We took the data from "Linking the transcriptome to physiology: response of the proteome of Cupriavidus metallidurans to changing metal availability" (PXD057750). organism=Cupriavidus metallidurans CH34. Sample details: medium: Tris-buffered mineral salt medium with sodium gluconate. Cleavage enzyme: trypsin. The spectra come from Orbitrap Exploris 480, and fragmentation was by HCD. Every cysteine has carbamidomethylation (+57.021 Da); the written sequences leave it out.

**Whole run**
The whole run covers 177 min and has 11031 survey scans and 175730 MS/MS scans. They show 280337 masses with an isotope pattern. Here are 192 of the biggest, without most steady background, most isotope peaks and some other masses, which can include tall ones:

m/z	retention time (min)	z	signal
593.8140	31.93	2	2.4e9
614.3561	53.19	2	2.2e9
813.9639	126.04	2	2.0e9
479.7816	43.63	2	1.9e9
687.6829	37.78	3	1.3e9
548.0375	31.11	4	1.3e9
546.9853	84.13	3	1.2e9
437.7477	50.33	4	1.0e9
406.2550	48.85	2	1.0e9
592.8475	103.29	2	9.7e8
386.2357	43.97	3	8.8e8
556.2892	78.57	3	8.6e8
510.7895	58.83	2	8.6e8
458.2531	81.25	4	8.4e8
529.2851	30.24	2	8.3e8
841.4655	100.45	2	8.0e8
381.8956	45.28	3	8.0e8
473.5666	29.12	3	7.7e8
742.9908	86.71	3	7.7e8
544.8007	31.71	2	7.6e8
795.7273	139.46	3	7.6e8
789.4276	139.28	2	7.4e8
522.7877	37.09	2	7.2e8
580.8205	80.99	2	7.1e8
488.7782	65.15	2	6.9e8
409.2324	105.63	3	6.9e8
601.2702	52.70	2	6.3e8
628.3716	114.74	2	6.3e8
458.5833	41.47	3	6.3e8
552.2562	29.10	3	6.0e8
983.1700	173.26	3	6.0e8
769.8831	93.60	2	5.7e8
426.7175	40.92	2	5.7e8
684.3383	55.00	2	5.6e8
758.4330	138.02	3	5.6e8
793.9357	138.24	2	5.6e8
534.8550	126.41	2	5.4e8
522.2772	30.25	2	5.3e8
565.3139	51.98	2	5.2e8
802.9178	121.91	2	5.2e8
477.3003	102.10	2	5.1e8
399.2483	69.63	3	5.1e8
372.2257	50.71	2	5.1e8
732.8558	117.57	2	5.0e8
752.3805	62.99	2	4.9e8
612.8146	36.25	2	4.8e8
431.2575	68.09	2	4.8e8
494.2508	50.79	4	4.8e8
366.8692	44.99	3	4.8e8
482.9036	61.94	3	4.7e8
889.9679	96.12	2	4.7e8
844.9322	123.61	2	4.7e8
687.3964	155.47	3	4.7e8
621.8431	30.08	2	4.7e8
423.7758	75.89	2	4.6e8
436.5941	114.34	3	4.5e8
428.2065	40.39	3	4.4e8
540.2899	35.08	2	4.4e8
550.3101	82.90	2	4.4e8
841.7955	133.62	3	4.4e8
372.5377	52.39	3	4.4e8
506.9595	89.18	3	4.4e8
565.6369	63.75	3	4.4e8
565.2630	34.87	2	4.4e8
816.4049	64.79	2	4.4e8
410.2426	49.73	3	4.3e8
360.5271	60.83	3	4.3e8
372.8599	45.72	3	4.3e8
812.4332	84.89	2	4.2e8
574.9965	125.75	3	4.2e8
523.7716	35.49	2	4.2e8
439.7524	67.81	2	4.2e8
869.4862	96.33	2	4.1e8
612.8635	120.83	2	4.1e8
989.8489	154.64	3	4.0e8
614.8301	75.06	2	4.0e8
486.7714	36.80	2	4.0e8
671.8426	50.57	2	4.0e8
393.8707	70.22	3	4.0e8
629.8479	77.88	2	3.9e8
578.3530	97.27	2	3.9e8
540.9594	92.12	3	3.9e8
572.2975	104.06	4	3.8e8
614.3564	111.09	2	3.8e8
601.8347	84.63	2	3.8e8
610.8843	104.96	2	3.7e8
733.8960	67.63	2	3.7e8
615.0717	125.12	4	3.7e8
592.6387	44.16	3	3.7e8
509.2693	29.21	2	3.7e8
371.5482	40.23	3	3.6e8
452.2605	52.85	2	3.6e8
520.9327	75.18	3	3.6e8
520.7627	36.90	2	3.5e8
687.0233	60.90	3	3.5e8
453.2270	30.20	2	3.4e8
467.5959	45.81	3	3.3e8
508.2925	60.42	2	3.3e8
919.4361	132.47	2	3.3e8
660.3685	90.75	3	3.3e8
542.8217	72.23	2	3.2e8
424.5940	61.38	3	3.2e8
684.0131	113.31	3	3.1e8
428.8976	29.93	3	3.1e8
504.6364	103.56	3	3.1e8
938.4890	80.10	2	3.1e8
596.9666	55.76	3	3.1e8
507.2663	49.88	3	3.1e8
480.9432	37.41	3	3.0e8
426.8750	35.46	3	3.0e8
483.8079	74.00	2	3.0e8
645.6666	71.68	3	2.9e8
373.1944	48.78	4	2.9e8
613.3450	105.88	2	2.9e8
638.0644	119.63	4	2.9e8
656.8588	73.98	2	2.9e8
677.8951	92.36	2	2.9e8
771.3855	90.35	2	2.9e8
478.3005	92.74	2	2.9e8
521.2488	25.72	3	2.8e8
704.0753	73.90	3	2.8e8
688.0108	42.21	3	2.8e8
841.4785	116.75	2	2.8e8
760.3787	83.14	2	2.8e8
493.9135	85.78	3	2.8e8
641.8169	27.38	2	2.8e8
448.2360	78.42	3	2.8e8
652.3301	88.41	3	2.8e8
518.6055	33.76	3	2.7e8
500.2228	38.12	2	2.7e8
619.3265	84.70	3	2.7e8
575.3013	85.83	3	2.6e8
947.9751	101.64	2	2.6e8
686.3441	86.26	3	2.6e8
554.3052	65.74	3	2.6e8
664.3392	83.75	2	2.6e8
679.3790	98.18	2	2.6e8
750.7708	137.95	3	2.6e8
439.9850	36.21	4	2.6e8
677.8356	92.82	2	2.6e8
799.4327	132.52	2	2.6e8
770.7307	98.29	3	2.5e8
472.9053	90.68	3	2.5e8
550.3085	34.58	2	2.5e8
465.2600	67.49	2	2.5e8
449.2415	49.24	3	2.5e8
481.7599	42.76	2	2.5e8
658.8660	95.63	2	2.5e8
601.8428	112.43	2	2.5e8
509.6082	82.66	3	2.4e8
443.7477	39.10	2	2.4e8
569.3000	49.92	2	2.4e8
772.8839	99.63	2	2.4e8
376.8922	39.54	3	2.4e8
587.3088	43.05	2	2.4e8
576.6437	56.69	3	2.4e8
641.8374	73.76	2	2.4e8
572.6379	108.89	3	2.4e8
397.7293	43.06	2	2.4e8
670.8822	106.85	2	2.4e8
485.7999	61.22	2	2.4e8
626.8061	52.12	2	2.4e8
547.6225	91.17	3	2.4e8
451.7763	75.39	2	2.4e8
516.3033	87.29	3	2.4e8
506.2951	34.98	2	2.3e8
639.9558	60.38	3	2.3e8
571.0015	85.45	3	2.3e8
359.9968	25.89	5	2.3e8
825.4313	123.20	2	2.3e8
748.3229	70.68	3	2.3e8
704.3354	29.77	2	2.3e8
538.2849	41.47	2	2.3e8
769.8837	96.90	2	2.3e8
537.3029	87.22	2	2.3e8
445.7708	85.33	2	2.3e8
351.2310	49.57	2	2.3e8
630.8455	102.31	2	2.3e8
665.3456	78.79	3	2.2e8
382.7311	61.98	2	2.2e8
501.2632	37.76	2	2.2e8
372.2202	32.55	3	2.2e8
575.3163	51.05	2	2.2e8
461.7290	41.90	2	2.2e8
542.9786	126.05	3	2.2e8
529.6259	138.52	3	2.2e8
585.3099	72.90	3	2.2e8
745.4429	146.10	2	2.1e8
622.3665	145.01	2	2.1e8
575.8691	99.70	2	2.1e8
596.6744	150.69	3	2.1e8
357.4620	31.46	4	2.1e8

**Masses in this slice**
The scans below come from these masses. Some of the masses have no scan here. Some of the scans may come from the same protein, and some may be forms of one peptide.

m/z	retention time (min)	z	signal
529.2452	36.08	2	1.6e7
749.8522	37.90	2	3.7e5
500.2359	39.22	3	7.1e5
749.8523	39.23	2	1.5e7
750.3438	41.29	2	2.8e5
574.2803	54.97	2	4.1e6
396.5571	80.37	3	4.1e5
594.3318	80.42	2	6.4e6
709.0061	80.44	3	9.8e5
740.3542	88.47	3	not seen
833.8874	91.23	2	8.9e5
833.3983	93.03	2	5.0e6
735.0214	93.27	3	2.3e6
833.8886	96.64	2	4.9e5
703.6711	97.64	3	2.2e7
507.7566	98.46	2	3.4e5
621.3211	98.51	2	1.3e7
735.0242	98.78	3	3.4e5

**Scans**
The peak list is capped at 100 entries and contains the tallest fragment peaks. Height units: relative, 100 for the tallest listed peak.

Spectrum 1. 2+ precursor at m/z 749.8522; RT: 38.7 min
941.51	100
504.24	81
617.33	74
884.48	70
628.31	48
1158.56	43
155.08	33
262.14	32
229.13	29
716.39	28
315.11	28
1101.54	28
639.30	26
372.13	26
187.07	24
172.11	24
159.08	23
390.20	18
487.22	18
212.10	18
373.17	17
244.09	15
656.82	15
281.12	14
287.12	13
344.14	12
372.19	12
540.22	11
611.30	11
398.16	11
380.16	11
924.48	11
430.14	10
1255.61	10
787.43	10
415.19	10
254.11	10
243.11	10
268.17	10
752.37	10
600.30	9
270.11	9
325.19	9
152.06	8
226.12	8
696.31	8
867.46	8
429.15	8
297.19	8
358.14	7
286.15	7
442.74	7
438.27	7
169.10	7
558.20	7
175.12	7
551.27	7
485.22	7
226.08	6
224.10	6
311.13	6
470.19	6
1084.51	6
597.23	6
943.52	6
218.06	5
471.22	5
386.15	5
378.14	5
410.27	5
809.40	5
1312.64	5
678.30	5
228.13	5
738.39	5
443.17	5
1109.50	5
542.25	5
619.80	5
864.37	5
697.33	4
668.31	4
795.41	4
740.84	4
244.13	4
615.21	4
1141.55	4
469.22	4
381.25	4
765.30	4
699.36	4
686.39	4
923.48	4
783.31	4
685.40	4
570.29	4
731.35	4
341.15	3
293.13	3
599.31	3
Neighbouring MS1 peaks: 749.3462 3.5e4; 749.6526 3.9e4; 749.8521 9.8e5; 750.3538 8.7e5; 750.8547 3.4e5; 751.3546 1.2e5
Leading candidate: DAGPGCGPAVINQDK - 99%
Ions assigned: 155.08 internal-GP; 159.08 a2; 169.10 internal-PA; 187.07 b2; 212.10 internal-GPG; 218.06 internal-GC; 226.08 b3-H2O; 226.12 internal-AGP; 228.13 internal-IN; 243.11 internal-NQ; 244.09 b3; 244.13 y2-H2O; 262.14 y2; 268.17 internal-PAV; 315.11 internal-PGC; 325.19 internal-GPAV; 341.15 b4; 358.14 internal-NQD; 372.13 internal-GPGC; 372.19 y3-H2O; 373.17 y3-NH3; 380.16 b5-H2O; 381.25 internal-PAVI; 386.15 internal-CGPA; 390.20 y3; 398.16 b5; 442.74 y8++; 471.22 internal-INQD; 504.24 y4; 540.22 internal-PGCGPA; 551.27 y10++; 558.20 b6; 599.31 y5-H2O; 600.30 y5-NH3; 615.21 b7; 617.33 y5; 619.80 y12-NH3++; 628.31 y12++; 656.82 y13++; 699.36 y6-NH3; 716.39 y6; 740.84 prec-H2O++; 765.30 b9-H2O; 783.31 b9; 787.43 y7; 864.37 b10-H2O; 867.46 y8-NH3; 884.48 y8; 924.48 y9-NH3; 941.51 y9; 1084.51 y10-NH3; 1101.54 y10; 1109.50 b12; 1158.56 y11; 1255.61 y12; 1312.64 y13

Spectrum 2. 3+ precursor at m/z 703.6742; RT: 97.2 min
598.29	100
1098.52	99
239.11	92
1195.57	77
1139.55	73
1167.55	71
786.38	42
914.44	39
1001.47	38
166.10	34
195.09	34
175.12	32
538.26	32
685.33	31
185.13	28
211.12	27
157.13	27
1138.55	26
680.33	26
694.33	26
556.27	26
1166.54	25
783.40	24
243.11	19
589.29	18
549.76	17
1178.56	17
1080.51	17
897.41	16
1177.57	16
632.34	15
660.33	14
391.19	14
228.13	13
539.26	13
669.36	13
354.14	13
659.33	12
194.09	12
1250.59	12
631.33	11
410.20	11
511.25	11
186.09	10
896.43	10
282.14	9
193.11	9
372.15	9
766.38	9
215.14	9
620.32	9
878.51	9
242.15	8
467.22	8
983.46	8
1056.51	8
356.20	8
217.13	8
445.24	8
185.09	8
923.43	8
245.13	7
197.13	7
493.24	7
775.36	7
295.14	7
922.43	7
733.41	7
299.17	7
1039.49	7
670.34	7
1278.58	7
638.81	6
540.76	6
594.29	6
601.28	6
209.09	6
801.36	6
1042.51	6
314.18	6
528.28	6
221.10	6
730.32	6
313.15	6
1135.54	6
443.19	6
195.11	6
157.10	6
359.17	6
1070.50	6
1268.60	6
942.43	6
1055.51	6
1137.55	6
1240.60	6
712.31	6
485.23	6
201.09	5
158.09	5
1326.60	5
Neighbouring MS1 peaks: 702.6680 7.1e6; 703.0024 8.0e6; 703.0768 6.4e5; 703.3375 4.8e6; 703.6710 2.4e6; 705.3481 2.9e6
Leading candidate: LAEGGQINMPPSQTFFSER - 99%
Ions assigned: 157.10 internal-PS-CO; 157.13 a2; 158.09 y1-NH3; 175.12 y1; 185.09 internal-PS; 185.13 b2; 186.09 internal-GQ; 195.11 internal-PP; 201.09 internal-AE; 228.13 internal-IN; 242.15 internal-QI; 243.11 internal-GGQ; 282.14 internal-PPS; 295.14 internal-FF; 299.17 internal-GQI; 313.15 internal-PSQ; 359.17 internal-INM; 372.15 internal-EGGQ; 391.19 y3; 410.20 b5-H2O; 511.25 internal-PPSQT; 528.28 a6; 538.26 y4; 540.76 y9-H2O++; 549.76 y9++; 556.27 b6; 589.29 y10-H2O++; 598.29 y10++; 669.36 b7; 685.33 y5; 766.38 b8-NH3; 783.40 b8; 786.38 y6; 896.43 b9-H2O; 897.41 b9-NH3; 914.44 b9; 983.46 y8-H2O; 1001.47 y8; 1080.51 y9-H2O; 1098.52 y9; 1177.57 b12-H2O; 1178.56 b12-NH3; 1195.57 b12; 1326.60 y11

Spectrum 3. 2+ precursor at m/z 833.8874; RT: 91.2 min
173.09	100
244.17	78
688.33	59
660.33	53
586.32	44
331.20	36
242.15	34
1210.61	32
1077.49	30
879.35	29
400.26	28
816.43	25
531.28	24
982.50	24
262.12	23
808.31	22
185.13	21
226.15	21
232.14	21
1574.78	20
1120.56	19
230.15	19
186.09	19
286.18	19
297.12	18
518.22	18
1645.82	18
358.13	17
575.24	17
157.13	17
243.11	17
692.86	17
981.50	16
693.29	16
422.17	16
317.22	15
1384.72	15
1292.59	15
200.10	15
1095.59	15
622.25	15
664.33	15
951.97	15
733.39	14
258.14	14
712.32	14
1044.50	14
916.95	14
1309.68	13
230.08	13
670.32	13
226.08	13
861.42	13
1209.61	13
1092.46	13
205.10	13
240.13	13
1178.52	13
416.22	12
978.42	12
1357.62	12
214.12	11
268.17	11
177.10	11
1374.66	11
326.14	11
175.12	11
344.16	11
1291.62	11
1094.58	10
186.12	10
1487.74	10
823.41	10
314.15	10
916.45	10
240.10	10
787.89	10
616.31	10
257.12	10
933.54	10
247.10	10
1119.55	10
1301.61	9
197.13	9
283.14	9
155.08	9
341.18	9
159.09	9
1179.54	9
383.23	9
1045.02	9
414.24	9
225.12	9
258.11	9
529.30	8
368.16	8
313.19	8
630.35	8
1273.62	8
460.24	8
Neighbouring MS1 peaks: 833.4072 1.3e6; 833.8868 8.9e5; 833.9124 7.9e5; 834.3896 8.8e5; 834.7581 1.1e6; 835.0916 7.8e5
Leading candidate: GFGLSLNVAN(deam)AAECDK - 90%
Ions assigned: 177.10 a2; 205.10 b2; 262.12 b3; 422.17 y3; 622.25 y5; 693.29 y6; 808.31 y7; 879.35 y8; 978.42 y9; 1092.46 y10; 1292.59 y12

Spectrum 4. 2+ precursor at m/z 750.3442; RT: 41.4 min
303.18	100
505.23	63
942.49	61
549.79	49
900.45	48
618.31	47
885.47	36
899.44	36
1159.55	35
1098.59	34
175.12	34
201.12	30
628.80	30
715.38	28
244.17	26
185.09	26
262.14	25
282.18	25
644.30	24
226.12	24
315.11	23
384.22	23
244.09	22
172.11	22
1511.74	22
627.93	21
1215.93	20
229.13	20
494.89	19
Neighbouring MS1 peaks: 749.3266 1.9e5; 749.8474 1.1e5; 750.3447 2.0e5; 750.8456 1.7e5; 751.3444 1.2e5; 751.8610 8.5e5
Against scan 1, this peptide measures about 0.98 Da heavier. The peaks in common include scan 1's b3 and y2. Shifted by that mass: that scan's y4 to 505.23, y5 to 618.31, y8 to 885.47, y9 to 942.49, y11 to 1159.55.
Leading candidate: DAGPGCGPAVIN(deam)QDK - 65%; DAGPGCGPAVINQ(deam)DK - 30%
Ions assigned (best match): 226.12 internal-AGP; 244.09 b3; 262.14 y2; 315.11 internal-PGC; 505.23 y4; 618.31 y5; 628.80 y12++; 885.47 y8; 942.49 y9; 1159.55 y11

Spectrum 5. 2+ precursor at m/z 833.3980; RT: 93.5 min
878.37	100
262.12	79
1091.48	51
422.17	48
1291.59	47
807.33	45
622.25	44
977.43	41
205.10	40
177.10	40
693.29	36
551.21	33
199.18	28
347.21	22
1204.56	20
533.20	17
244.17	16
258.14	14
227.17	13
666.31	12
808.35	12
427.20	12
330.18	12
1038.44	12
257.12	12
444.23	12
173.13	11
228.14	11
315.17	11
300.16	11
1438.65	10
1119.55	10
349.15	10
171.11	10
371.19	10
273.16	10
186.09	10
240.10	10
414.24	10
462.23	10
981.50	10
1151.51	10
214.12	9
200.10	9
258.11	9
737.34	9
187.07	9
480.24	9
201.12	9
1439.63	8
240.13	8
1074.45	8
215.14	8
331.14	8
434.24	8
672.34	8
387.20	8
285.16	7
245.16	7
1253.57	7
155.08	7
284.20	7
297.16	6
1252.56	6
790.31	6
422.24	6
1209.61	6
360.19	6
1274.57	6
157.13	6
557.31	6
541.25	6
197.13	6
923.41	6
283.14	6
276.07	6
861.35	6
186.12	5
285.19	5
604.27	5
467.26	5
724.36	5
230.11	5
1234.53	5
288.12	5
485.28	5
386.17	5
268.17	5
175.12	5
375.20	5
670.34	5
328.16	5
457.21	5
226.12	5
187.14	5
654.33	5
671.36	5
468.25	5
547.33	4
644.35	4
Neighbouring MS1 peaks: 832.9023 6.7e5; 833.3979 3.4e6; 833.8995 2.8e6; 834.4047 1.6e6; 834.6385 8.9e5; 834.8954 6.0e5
Relative to scan 3, this peptide measures about 0.98 Da lighter. Recurring here: that scan's b2, b3, y3, y5 and y6. Moved by the same mass: that scan's y7 to 807.33, y8 to 878.37, y9 to 977.43, y10 to 1091.48, y12 to 1291.59.
Leading candidate: GFGLSLNVANAAECDK - 99%
Ions assigned: 171.11 internal-GL; 173.13 internal-LS-CO; 177.10 a2; 186.09 internal-AN; 186.12 internal-NV-CO; 201.12 internal-LS; 205.10 b2; 214.12 internal-NV; 228.14 internal-LN; 240.13 internal-GLS-H2O; 257.12 internal-ANA; 258.14 internal-GLS; 262.12 b3; 276.07 internal-CD; 285.16 internal-NVA; 297.16 internal-SLN-H2O; 315.17 internal-SLN; 328.16 internal-ANAA; 347.21 a4; 375.20 b4; 386.17 internal-NAAE; 414.24 internal-SLNV; 422.17 y3; 434.24 a5; 444.23 b5-H2O; 462.23 b5; 533.20 y4-H2O; 551.21 y4; 557.31 b6-H2O; 622.25 y5; 671.36 b7-H2O; 672.34 b7-NH3; 693.29 y6; 790.31 y7-NH3; 807.33 y7; 861.35 y8-NH3; 878.37 y8; 977.43 y9; 1074.45 y10-NH3; 1091.48 y10; 1204.56 y11; 1274.57 y12-NH3; 1291.59 y12

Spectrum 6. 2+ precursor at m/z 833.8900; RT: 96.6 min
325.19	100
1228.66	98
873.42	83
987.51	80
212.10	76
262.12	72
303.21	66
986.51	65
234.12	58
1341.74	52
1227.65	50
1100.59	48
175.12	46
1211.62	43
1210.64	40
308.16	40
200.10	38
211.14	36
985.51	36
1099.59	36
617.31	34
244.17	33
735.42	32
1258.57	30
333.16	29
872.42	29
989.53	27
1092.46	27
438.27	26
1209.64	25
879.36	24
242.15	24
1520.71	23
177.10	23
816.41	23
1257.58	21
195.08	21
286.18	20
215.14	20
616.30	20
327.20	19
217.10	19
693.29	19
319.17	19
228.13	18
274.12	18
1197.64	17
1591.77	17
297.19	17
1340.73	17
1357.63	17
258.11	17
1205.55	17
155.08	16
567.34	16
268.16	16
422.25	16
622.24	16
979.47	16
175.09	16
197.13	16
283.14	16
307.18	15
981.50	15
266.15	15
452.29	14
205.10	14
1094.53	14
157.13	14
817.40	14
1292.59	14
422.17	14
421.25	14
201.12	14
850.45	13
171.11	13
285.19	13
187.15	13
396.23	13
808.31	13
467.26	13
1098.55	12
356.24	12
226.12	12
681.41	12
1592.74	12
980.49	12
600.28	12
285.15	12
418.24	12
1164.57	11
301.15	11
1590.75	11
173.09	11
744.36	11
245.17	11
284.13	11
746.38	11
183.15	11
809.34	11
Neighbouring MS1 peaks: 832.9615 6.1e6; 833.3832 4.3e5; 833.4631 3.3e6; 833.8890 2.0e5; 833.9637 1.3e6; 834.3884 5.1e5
Same precursor as scan 3, but 5 min later. Shared peaks include scan 3's b3, y3, y5, y6, y7, y8, y10 and y12.
Leading candidate: GFGLSLNVAN(deam)AAECDK - 90%
Ions assigned: 177.10 a2; 205.10 b2; 234.12 a3; 262.12 b3; 422.17 y3; 622.24 y5; 693.29 y6; 808.31 y7; 879.36 y8; 1092.46 y10; 1098.55 b12-H2O; 1205.55 y11; 1292.59 y12; 1591.77 y15-H2O; 1592.74 y15-NH3

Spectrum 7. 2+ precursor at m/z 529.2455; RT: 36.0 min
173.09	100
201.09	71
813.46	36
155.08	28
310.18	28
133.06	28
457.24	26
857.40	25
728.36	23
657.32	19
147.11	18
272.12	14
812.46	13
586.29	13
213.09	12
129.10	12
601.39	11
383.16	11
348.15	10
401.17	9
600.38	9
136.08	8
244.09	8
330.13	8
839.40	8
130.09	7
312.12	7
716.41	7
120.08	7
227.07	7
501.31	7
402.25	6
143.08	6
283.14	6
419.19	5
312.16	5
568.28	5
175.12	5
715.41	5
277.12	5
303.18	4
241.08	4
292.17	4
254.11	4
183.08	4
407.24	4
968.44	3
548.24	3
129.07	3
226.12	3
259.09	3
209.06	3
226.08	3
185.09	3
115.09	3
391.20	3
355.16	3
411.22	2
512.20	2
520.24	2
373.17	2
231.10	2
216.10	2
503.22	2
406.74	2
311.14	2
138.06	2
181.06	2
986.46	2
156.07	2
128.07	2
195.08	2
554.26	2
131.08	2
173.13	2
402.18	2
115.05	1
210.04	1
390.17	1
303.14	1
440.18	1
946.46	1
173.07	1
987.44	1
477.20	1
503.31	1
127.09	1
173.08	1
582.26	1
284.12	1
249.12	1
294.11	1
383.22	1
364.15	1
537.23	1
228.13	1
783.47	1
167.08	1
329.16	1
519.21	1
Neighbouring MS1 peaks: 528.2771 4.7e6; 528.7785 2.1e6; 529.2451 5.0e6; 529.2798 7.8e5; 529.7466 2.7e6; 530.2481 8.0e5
Leading candidate: AEEAAEFYK - 99%
Ions assigned: 115.09 internal-AA-CO; 120.08 imm. F; 129.10 y1-H2O; 130.09 y1-NH3; 136.08 imm. Y; 143.08 internal-AA; 147.11 y1; 173.09 a2; 183.08 b2-H2O; 201.09 b2; 231.10 internal-EE-CO; 241.08 internal-EE-H2O; 249.12 internal-EF-CO; 254.11 internal-EAA-H2O; 259.09 internal-EE; 272.12 internal-EAA; 277.12 internal-EF; 283.14 internal-FY-CO; 292.17 y2-H2O; 310.18 y2; 311.14 internal-FY; 312.12 b3-H2O; 330.13 b3; 348.15 internal-AEF; 373.17 a4; 383.16 b4-H2O; 401.17 b4; 419.19 internal-AAEF; 440.18 internal-EFY; 457.24 y3; 520.24 prec-H2O++; 568.28 y4-H2O; 586.29 y4; 657.32 y5; 728.36 y6; 839.40 y7-H2O; 857.40 y7; 968.44 y8-H2O
Probably co-isolated: DQPDVVVGAR, charge 2, m/z 528.28; its peaks: 175.12 y1; 244.09 b2; 303.18 y3; 402.25 y4; 501.31 y5; 600.38 y6; 715.41 y7; 812.46 y8

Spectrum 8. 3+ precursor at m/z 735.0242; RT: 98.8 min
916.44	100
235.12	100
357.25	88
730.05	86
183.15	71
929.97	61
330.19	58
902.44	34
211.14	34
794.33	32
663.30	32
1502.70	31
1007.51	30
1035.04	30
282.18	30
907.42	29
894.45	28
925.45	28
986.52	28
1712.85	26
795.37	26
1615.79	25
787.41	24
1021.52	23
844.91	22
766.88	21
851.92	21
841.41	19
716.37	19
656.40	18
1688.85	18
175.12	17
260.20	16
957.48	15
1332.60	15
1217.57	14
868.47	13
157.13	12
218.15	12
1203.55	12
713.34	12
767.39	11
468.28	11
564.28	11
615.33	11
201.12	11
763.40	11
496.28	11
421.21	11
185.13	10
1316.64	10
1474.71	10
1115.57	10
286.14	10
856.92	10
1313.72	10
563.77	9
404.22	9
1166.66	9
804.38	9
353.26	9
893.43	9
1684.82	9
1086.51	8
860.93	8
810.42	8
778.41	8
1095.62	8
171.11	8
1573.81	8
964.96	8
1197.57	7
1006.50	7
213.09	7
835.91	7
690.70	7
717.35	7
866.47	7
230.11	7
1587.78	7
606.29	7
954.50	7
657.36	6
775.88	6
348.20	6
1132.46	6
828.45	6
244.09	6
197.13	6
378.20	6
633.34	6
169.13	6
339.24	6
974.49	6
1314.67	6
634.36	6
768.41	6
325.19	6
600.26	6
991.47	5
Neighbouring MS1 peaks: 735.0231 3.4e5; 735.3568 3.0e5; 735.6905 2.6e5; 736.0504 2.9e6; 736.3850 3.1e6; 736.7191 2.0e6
Leading candidate: IMHM(ox)ALQIGDAVIMGSDGEAK - 60%; IM(ox)HMALQIGDAVIMGSDGEAK - 30%
Ions assigned (best match): 201.12 y2-NH3; 218.15 y2; 404.22 y4; 421.21 b7++; 563.77 b10++; 564.28 b10++ M+1; 600.26 b5; 663.30 y7; 713.34 b6; 794.33 y8; 841.41 b7; 902.44 y18-H2O++; 907.42 y9; 954.50 b8; 1197.57 b11; 1684.82 b16

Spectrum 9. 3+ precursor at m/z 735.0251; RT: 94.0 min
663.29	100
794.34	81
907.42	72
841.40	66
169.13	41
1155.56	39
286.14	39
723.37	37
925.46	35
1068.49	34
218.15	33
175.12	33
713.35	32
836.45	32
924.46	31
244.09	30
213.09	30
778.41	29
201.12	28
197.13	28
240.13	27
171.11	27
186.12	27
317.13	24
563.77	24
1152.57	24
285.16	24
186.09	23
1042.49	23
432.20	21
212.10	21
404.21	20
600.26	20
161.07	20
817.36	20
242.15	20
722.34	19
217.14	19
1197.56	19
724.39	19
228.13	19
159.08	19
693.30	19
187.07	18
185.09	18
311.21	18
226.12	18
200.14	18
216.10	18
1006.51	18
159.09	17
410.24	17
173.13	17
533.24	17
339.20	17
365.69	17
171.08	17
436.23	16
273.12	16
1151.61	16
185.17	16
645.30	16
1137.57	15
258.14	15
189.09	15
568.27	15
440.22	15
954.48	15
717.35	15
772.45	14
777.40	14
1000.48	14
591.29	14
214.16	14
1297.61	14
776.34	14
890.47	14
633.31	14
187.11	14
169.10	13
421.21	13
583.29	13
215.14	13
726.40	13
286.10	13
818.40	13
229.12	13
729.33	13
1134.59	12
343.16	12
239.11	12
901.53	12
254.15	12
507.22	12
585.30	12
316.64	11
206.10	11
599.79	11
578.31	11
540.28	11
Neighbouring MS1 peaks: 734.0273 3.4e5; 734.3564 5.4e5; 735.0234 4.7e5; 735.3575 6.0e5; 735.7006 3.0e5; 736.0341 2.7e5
Leading candidate: IMHM(ox)ALQIGDAVIMGSDGEAK - 65%; IM(ox)HMALQIGDAVIMGSDGEAK - 35%
Ions assigned (best match): 200.14 y2-H2O; 201.12 y2-NH3; 217.14 a2; 218.15 y2; 244.09 internal-GDA; 286.14 internal-IGD; 343.16 internal-GDAV; 404.21 y4; 421.21 b7++; 563.77 b10++; 600.26 b5; 663.29 y7; 713.35 b6; 776.34 y8-H2O; 777.40 b7-CH4SO; 794.34 y8; 841.40 b7; 907.42 y9; 954.48 b8; 1006.51 y10; 1197.56 b11

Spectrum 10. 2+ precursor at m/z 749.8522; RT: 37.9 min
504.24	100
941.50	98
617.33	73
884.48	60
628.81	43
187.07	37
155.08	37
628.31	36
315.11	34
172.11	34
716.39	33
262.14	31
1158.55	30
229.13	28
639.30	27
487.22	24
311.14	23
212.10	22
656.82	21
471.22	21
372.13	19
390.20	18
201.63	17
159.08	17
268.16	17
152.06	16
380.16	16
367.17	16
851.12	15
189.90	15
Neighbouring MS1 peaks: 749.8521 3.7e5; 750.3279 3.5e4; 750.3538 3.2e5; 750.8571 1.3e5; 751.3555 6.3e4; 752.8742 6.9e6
Same precursor as scan 1. The peaks in common include scan 1's y4, y5, y6, y8, y9, y11, y12++ and y13++.
Leading candidate: DAGPGCGPAVINQDK - 99%
Ions assigned: 155.08 internal-GP; 159.08 a2; 187.07 b2; 212.10 internal-GPG; 262.14 y2; 268.16 internal-PAV; 315.11 internal-PGC; 372.13 internal-GPGC; 380.16 b5-H2O; 390.20 y3; 471.22 internal-INQD; 487.22 y4-NH3; 504.24 y4; 617.33 y5; 628.31 y12++; 628.81 y12++ M+1; 656.82 y13++; 716.39 y6; 884.48 y8; 941.50 y9; 1158.55 y11

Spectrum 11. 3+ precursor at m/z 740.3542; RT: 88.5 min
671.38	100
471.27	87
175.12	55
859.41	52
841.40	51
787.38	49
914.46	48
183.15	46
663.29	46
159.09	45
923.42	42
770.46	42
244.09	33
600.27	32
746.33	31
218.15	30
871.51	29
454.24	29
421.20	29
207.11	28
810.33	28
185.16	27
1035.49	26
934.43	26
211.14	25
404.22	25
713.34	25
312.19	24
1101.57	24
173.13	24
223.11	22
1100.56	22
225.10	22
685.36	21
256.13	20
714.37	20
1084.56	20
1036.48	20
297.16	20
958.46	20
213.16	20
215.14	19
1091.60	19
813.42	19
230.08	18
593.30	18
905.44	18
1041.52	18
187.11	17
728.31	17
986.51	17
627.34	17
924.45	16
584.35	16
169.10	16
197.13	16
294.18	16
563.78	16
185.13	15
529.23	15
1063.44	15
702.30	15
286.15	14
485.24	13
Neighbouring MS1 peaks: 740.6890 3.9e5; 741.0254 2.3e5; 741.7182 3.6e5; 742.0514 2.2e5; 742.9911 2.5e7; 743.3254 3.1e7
Leading candidate: IMHM(ox)ALQIGDAVIM(ox)GSDGEAK - 60%; IM(ox)HMALQIGDAVIM(ox)GSDGEAK - 40%
Ions assigned (best match): 218.15 y2; 404.22 y4; 421.20 b7++; 529.23 b4; 563.78 b10++; 600.27 b5; 663.29 y7; 713.34 b6; 746.33 y8-CH4SO; 810.33 y8; 841.40 b7; 859.41 y9-CH4SO; 923.42 y9
Probably co-isolated: SSVEDSMAWQNDTVSLPAQR, charge 3, m/z 741.01; its peaks: 175.12 y1; 471.27 y4; 584.35 y5; 671.38 y6; 770.46 y7; 1100.56 y10

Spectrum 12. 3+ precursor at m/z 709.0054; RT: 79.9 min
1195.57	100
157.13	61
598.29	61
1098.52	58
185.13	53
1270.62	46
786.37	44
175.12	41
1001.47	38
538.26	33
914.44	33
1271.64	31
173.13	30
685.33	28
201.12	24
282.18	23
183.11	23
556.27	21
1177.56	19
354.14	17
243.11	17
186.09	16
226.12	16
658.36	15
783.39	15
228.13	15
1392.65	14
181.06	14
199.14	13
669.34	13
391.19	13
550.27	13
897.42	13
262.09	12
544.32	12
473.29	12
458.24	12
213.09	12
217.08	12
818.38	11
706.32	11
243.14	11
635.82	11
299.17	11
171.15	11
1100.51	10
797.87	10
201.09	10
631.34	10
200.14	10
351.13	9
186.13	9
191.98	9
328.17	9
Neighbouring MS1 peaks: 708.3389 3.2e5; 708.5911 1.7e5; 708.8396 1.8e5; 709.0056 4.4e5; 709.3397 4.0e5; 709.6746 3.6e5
Relative to scan 2, this peptide measures about 15.99 Da heavier. Recurring here: that scan's y1, y3, y4, y5, y6, y8, y9 and y10++.
Leading candidate: LAEGGQINM(ox)PPSQTFFSER - 99%
Ions assigned: 157.13 a2; 175.12 y1; 185.13 b2; 186.09 internal-GQ; 200.14 internal-IN-CO; 201.09 internal-AE; 217.08 internal-SE; 228.13 internal-IN; 243.11 internal-GGQ; 262.09 internal-NM(ox); 299.17 internal-GQI; 391.19 y3; 538.26 y4; 556.27 b6; 598.29 y10++; 685.33 y5; 783.39 b8; 786.37 y6; 897.42 y7-NH3; 914.44 y7; 1001.47 y8; 1098.52 y9; 1177.56 y10-H2O; 1195.57 y10; 1392.65 y12-CH4SO

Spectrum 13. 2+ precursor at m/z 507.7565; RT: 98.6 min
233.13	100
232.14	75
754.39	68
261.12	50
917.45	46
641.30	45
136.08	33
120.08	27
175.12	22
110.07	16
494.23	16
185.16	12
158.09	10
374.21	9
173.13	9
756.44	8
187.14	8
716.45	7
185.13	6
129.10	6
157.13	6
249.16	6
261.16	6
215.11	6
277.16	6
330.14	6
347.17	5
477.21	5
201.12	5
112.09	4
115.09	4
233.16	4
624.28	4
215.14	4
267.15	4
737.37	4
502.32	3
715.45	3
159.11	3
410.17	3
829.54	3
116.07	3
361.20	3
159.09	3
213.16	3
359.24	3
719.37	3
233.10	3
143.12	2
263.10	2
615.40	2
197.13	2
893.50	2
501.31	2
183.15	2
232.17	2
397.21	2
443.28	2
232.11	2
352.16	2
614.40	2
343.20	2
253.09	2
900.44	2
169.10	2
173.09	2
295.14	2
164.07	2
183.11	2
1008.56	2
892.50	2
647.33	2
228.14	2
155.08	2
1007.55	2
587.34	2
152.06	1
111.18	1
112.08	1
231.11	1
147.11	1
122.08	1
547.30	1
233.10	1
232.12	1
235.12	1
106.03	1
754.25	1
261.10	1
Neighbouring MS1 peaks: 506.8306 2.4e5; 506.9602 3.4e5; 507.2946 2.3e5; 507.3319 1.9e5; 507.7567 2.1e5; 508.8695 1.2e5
Leading candidate: PYLFFDGR - 99%
Ions assigned: 112.09 imm. R-NH3; 120.08 imm. F; 136.08 imm. Y; 158.09 y1-NH3; 175.12 y1; 215.11 y2-NH3; 232.14 y2; 233.13 a2; 233.16 internal-LF-CO; 249.16 internal-YL-CO; 261.12 b2; 261.16 internal-LF; 263.10 internal-FD; 267.15 internal-FF-CO; 277.16 internal-YL; 295.14 internal-FF; 330.14 y3-NH3; 347.17 y3; 374.21 b3; 410.17 internal-FFD; 477.21 y4-NH3; 494.23 y4; 624.28 y5-NH3; 641.30 y5; 737.37 y6-NH3; 754.39 y6; 917.45 y7

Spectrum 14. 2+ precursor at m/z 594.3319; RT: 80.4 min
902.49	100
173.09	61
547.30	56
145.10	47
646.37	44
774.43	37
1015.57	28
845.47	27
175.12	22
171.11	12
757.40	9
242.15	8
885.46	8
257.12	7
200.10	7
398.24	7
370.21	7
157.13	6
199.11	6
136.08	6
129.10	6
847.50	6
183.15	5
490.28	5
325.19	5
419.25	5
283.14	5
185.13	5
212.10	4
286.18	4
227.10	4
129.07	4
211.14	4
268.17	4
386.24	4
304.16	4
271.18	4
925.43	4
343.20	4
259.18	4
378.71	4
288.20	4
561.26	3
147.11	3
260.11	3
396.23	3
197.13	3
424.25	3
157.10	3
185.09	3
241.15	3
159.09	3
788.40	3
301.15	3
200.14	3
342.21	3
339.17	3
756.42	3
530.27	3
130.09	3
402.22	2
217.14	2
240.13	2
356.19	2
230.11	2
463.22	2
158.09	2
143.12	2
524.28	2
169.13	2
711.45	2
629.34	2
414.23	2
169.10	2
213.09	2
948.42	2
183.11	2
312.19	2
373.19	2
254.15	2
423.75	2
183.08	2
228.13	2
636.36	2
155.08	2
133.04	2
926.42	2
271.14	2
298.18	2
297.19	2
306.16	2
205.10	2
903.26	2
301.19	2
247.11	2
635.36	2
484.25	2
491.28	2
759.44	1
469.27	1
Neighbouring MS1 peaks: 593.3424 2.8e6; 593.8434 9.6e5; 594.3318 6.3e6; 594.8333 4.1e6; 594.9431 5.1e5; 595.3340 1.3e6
Leading candidate: TALGAQVGAMLR - 99%
Ions assigned: 129.07 internal-GA; 129.10 internal-VG-CO; 143.12 internal-LG-CO; 145.10 a2; 155.08 b2-H2O; 157.10 internal-VG; 157.13 internal-AL-CO; 158.09 y1-NH3; 171.11 internal-LG; 173.09 b2; 175.12 y1; 185.13 internal-AL; 200.10 internal-AQ; 200.14 internal-QV-CO; 228.13 internal-QV; 242.15 internal-ALG; 257.12 internal-GAQ; 260.11 internal-GAM; 268.17 b3-H2O; 271.18 y2-NH3; 286.18 b3; 288.20 y2; 325.19 b4-H2O; 343.20 b4; 356.19 internal-GAQV; 370.21 internal-LGAQ; 373.19 internal-GAML; 386.24 a5; 396.23 b5-H2O; 402.22 y3-NH3; 414.23 b5; 419.25 y3; 490.28 y4; 524.28 b6-H2O; 530.27 y5-NH3; 547.30 y5; 646.37 y6; 757.40 y7-NH3; 774.43 y7; 845.47 y8; 885.46 y9-NH3; 902.49 y9; 1015.57 y10

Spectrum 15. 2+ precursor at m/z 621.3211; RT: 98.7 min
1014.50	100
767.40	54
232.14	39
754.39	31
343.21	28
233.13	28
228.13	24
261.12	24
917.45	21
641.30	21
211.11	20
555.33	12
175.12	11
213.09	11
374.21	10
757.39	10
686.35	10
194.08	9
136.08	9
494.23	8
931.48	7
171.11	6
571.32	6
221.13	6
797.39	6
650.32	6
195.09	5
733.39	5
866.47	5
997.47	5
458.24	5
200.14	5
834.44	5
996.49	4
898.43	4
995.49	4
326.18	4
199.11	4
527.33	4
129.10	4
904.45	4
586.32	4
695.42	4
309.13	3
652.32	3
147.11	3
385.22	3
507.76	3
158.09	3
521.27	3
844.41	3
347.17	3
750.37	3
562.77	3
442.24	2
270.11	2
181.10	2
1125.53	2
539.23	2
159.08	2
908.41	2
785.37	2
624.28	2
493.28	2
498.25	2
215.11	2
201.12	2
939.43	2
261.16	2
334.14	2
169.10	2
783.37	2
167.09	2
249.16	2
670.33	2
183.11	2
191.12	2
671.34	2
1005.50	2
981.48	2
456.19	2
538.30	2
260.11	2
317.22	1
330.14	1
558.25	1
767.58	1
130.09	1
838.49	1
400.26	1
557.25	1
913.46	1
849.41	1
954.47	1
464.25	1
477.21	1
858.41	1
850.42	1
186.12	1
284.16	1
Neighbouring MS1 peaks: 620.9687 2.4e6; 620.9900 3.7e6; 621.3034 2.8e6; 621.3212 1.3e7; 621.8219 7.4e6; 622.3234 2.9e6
Against scan 13, the neutral mass is about 227.13 Da heavier. Recurring here: that scan's y1, y2, y3, y4, y5, y6 and y7.
Leading candidate: VQPYLFFDGR - 99%
Ions assigned: 136.08 imm. Y; 158.09 y1-NH3; 175.12 y1; 200.14 a2; 211.11 b2-NH3; 215.11 y2-NH3; 228.13 b2; 232.14 y2; 233.13 internal-PY-CO; 261.12 internal-PY; 261.16 internal-LF; 330.14 y3-NH3; 347.17 y3; 374.21 internal-PYL; 477.21 y4-NH3; 494.23 y4; 507.76 y8++; 521.27 internal-PYLF; 562.77 y9-H2O++; 624.28 y5-NH3; 641.30 y5; 754.39 y6; 783.37 internal-PYLFFD; 917.45 y7; 996.49 y8-H2O; 997.47 y8-NH3; 1014.50 y8; 1125.53 y9-NH3

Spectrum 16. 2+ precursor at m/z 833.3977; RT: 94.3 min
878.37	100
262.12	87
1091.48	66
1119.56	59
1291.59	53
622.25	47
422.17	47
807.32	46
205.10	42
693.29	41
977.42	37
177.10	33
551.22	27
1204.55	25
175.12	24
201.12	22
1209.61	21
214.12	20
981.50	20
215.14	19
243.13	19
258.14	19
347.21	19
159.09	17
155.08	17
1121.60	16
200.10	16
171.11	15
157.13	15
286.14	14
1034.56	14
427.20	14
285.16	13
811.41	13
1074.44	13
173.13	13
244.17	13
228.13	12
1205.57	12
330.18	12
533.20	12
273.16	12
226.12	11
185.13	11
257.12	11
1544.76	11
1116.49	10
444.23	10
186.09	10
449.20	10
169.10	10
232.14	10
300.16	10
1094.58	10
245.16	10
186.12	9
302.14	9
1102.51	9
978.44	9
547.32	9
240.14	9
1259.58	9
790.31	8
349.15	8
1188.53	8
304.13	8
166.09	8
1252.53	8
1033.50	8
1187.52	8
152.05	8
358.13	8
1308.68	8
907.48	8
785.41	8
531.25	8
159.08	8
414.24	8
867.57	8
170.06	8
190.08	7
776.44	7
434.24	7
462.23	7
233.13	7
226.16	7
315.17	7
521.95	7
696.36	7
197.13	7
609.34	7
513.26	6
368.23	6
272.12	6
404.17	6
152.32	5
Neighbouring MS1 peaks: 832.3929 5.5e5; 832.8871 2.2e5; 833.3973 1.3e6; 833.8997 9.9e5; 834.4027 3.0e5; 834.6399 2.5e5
Same precursor as scan 5. Recurring here: that scan's y5, y6, y7, y8, y9, y10, y11 and y12.
Leading candidate: GFGLSLNVANAAECDK - 99%
Ions assigned: 171.11 internal-GL; 173.13 internal-LS-CO; 177.10 a2; 186.09 internal-AN; 186.12 internal-NV-CO; 201.12 internal-LS; 205.10 b2; 214.12 internal-NV; 228.13 internal-LN; 240.14 internal-GLS-H2O; 257.12 internal-ANA; 258.14 internal-GLS; 262.12 b3; 272.12 internal-AAE; 285.16 internal-NVA; 315.17 internal-SLN; 404.17 y3-H2O; 422.17 y3; 444.23 b5-H2O; 462.23 b5; 533.20 y4-H2O; 551.22 y4; 622.25 y5; 693.29 y6; 790.31 y7-NH3; 807.32 y7; 878.37 y8; 977.42 y9; 1074.44 y10-NH3; 1091.48 y10; 1187.52 y11-NH3; 1188.53 y11-NH3 M+1; 1204.55 y11; 1291.59 y12

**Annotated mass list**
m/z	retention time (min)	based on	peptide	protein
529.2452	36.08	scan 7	AEEAAEFYK	PhnB-like domain-containing protein (Q1LAP2)
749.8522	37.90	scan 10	DAGPGCGPAVINQDK	PhnB-like domain-containing protein (Q1LAP2)
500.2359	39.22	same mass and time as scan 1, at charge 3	DAGPGCGPAVINQDK	PhnB-like domain-containing protein (Q1LAP2)
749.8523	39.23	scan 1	DAGPGCGPAVINQDK	PhnB-like domain-containing protein (Q1LAP2)
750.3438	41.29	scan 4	DAGPGCGPAVIN(deam)QDK (site uncertain)	PhnB-like domain-containing protein (Q1LAP2)
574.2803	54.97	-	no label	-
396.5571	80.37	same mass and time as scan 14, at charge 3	TALGAQVGAMLR	PhnB-like domain-containing protein (Q1LAP2)
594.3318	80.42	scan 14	TALGAQVGAMLR	PhnB-like domain-containing protein (Q1LAP2)
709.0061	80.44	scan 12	LAEGGQINM(ox)PPSQTFFSER	PhnB-like domain-containing protein (Q1LAP2)
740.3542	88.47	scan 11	IMHM(ox)ALQIGDAVIM(ox)GSDGEAK (site uncertain)	PhnB-like domain-containing protein (Q1LAP2)
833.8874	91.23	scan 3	GFGLSLNVAN(deam)AAECDK	PhnB-like domain-containing protein (Q1LAP2)
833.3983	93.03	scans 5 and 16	GFGLSLNVANAAECDK	PhnB-like domain-containing protein (Q1LAP2)
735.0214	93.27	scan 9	IMHM(ox)ALQIGDAVIMGSDGEAK (site uncertain)	PhnB-like domain-containing protein (Q1LAP2)
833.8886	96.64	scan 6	GFGLSLNVAN(deam)AAECDK	PhnB-like domain-containing protein (Q1LAP2)
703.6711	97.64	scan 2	LAEGGQINMPPSQTFFSER	PhnB-like domain-containing protein (Q1LAP2)
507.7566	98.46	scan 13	PYLFFDGR	PhnB-like domain-containing protein (Q1LAP2)
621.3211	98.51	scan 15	VQPYLFFDGR	PhnB-like domain-containing protein (Q1LAP2)
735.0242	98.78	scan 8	IMHM(ox)ALQIGDAVIMGSDGEAK (site uncertain)	PhnB-like domain-containing protein (Q1LAP2)

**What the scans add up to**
- Scans 1, 2, 3, 4, 5, 6, 7, 8, 9, 10, 11, 12, 13, 14, 15 and 16: 8 peptides of PhnB-like domain-containing protein (Rmet_5925, Q1LAP2). These scans cover residues 5-35, 42-77, 84-99 and 104-122 of its 142 residues.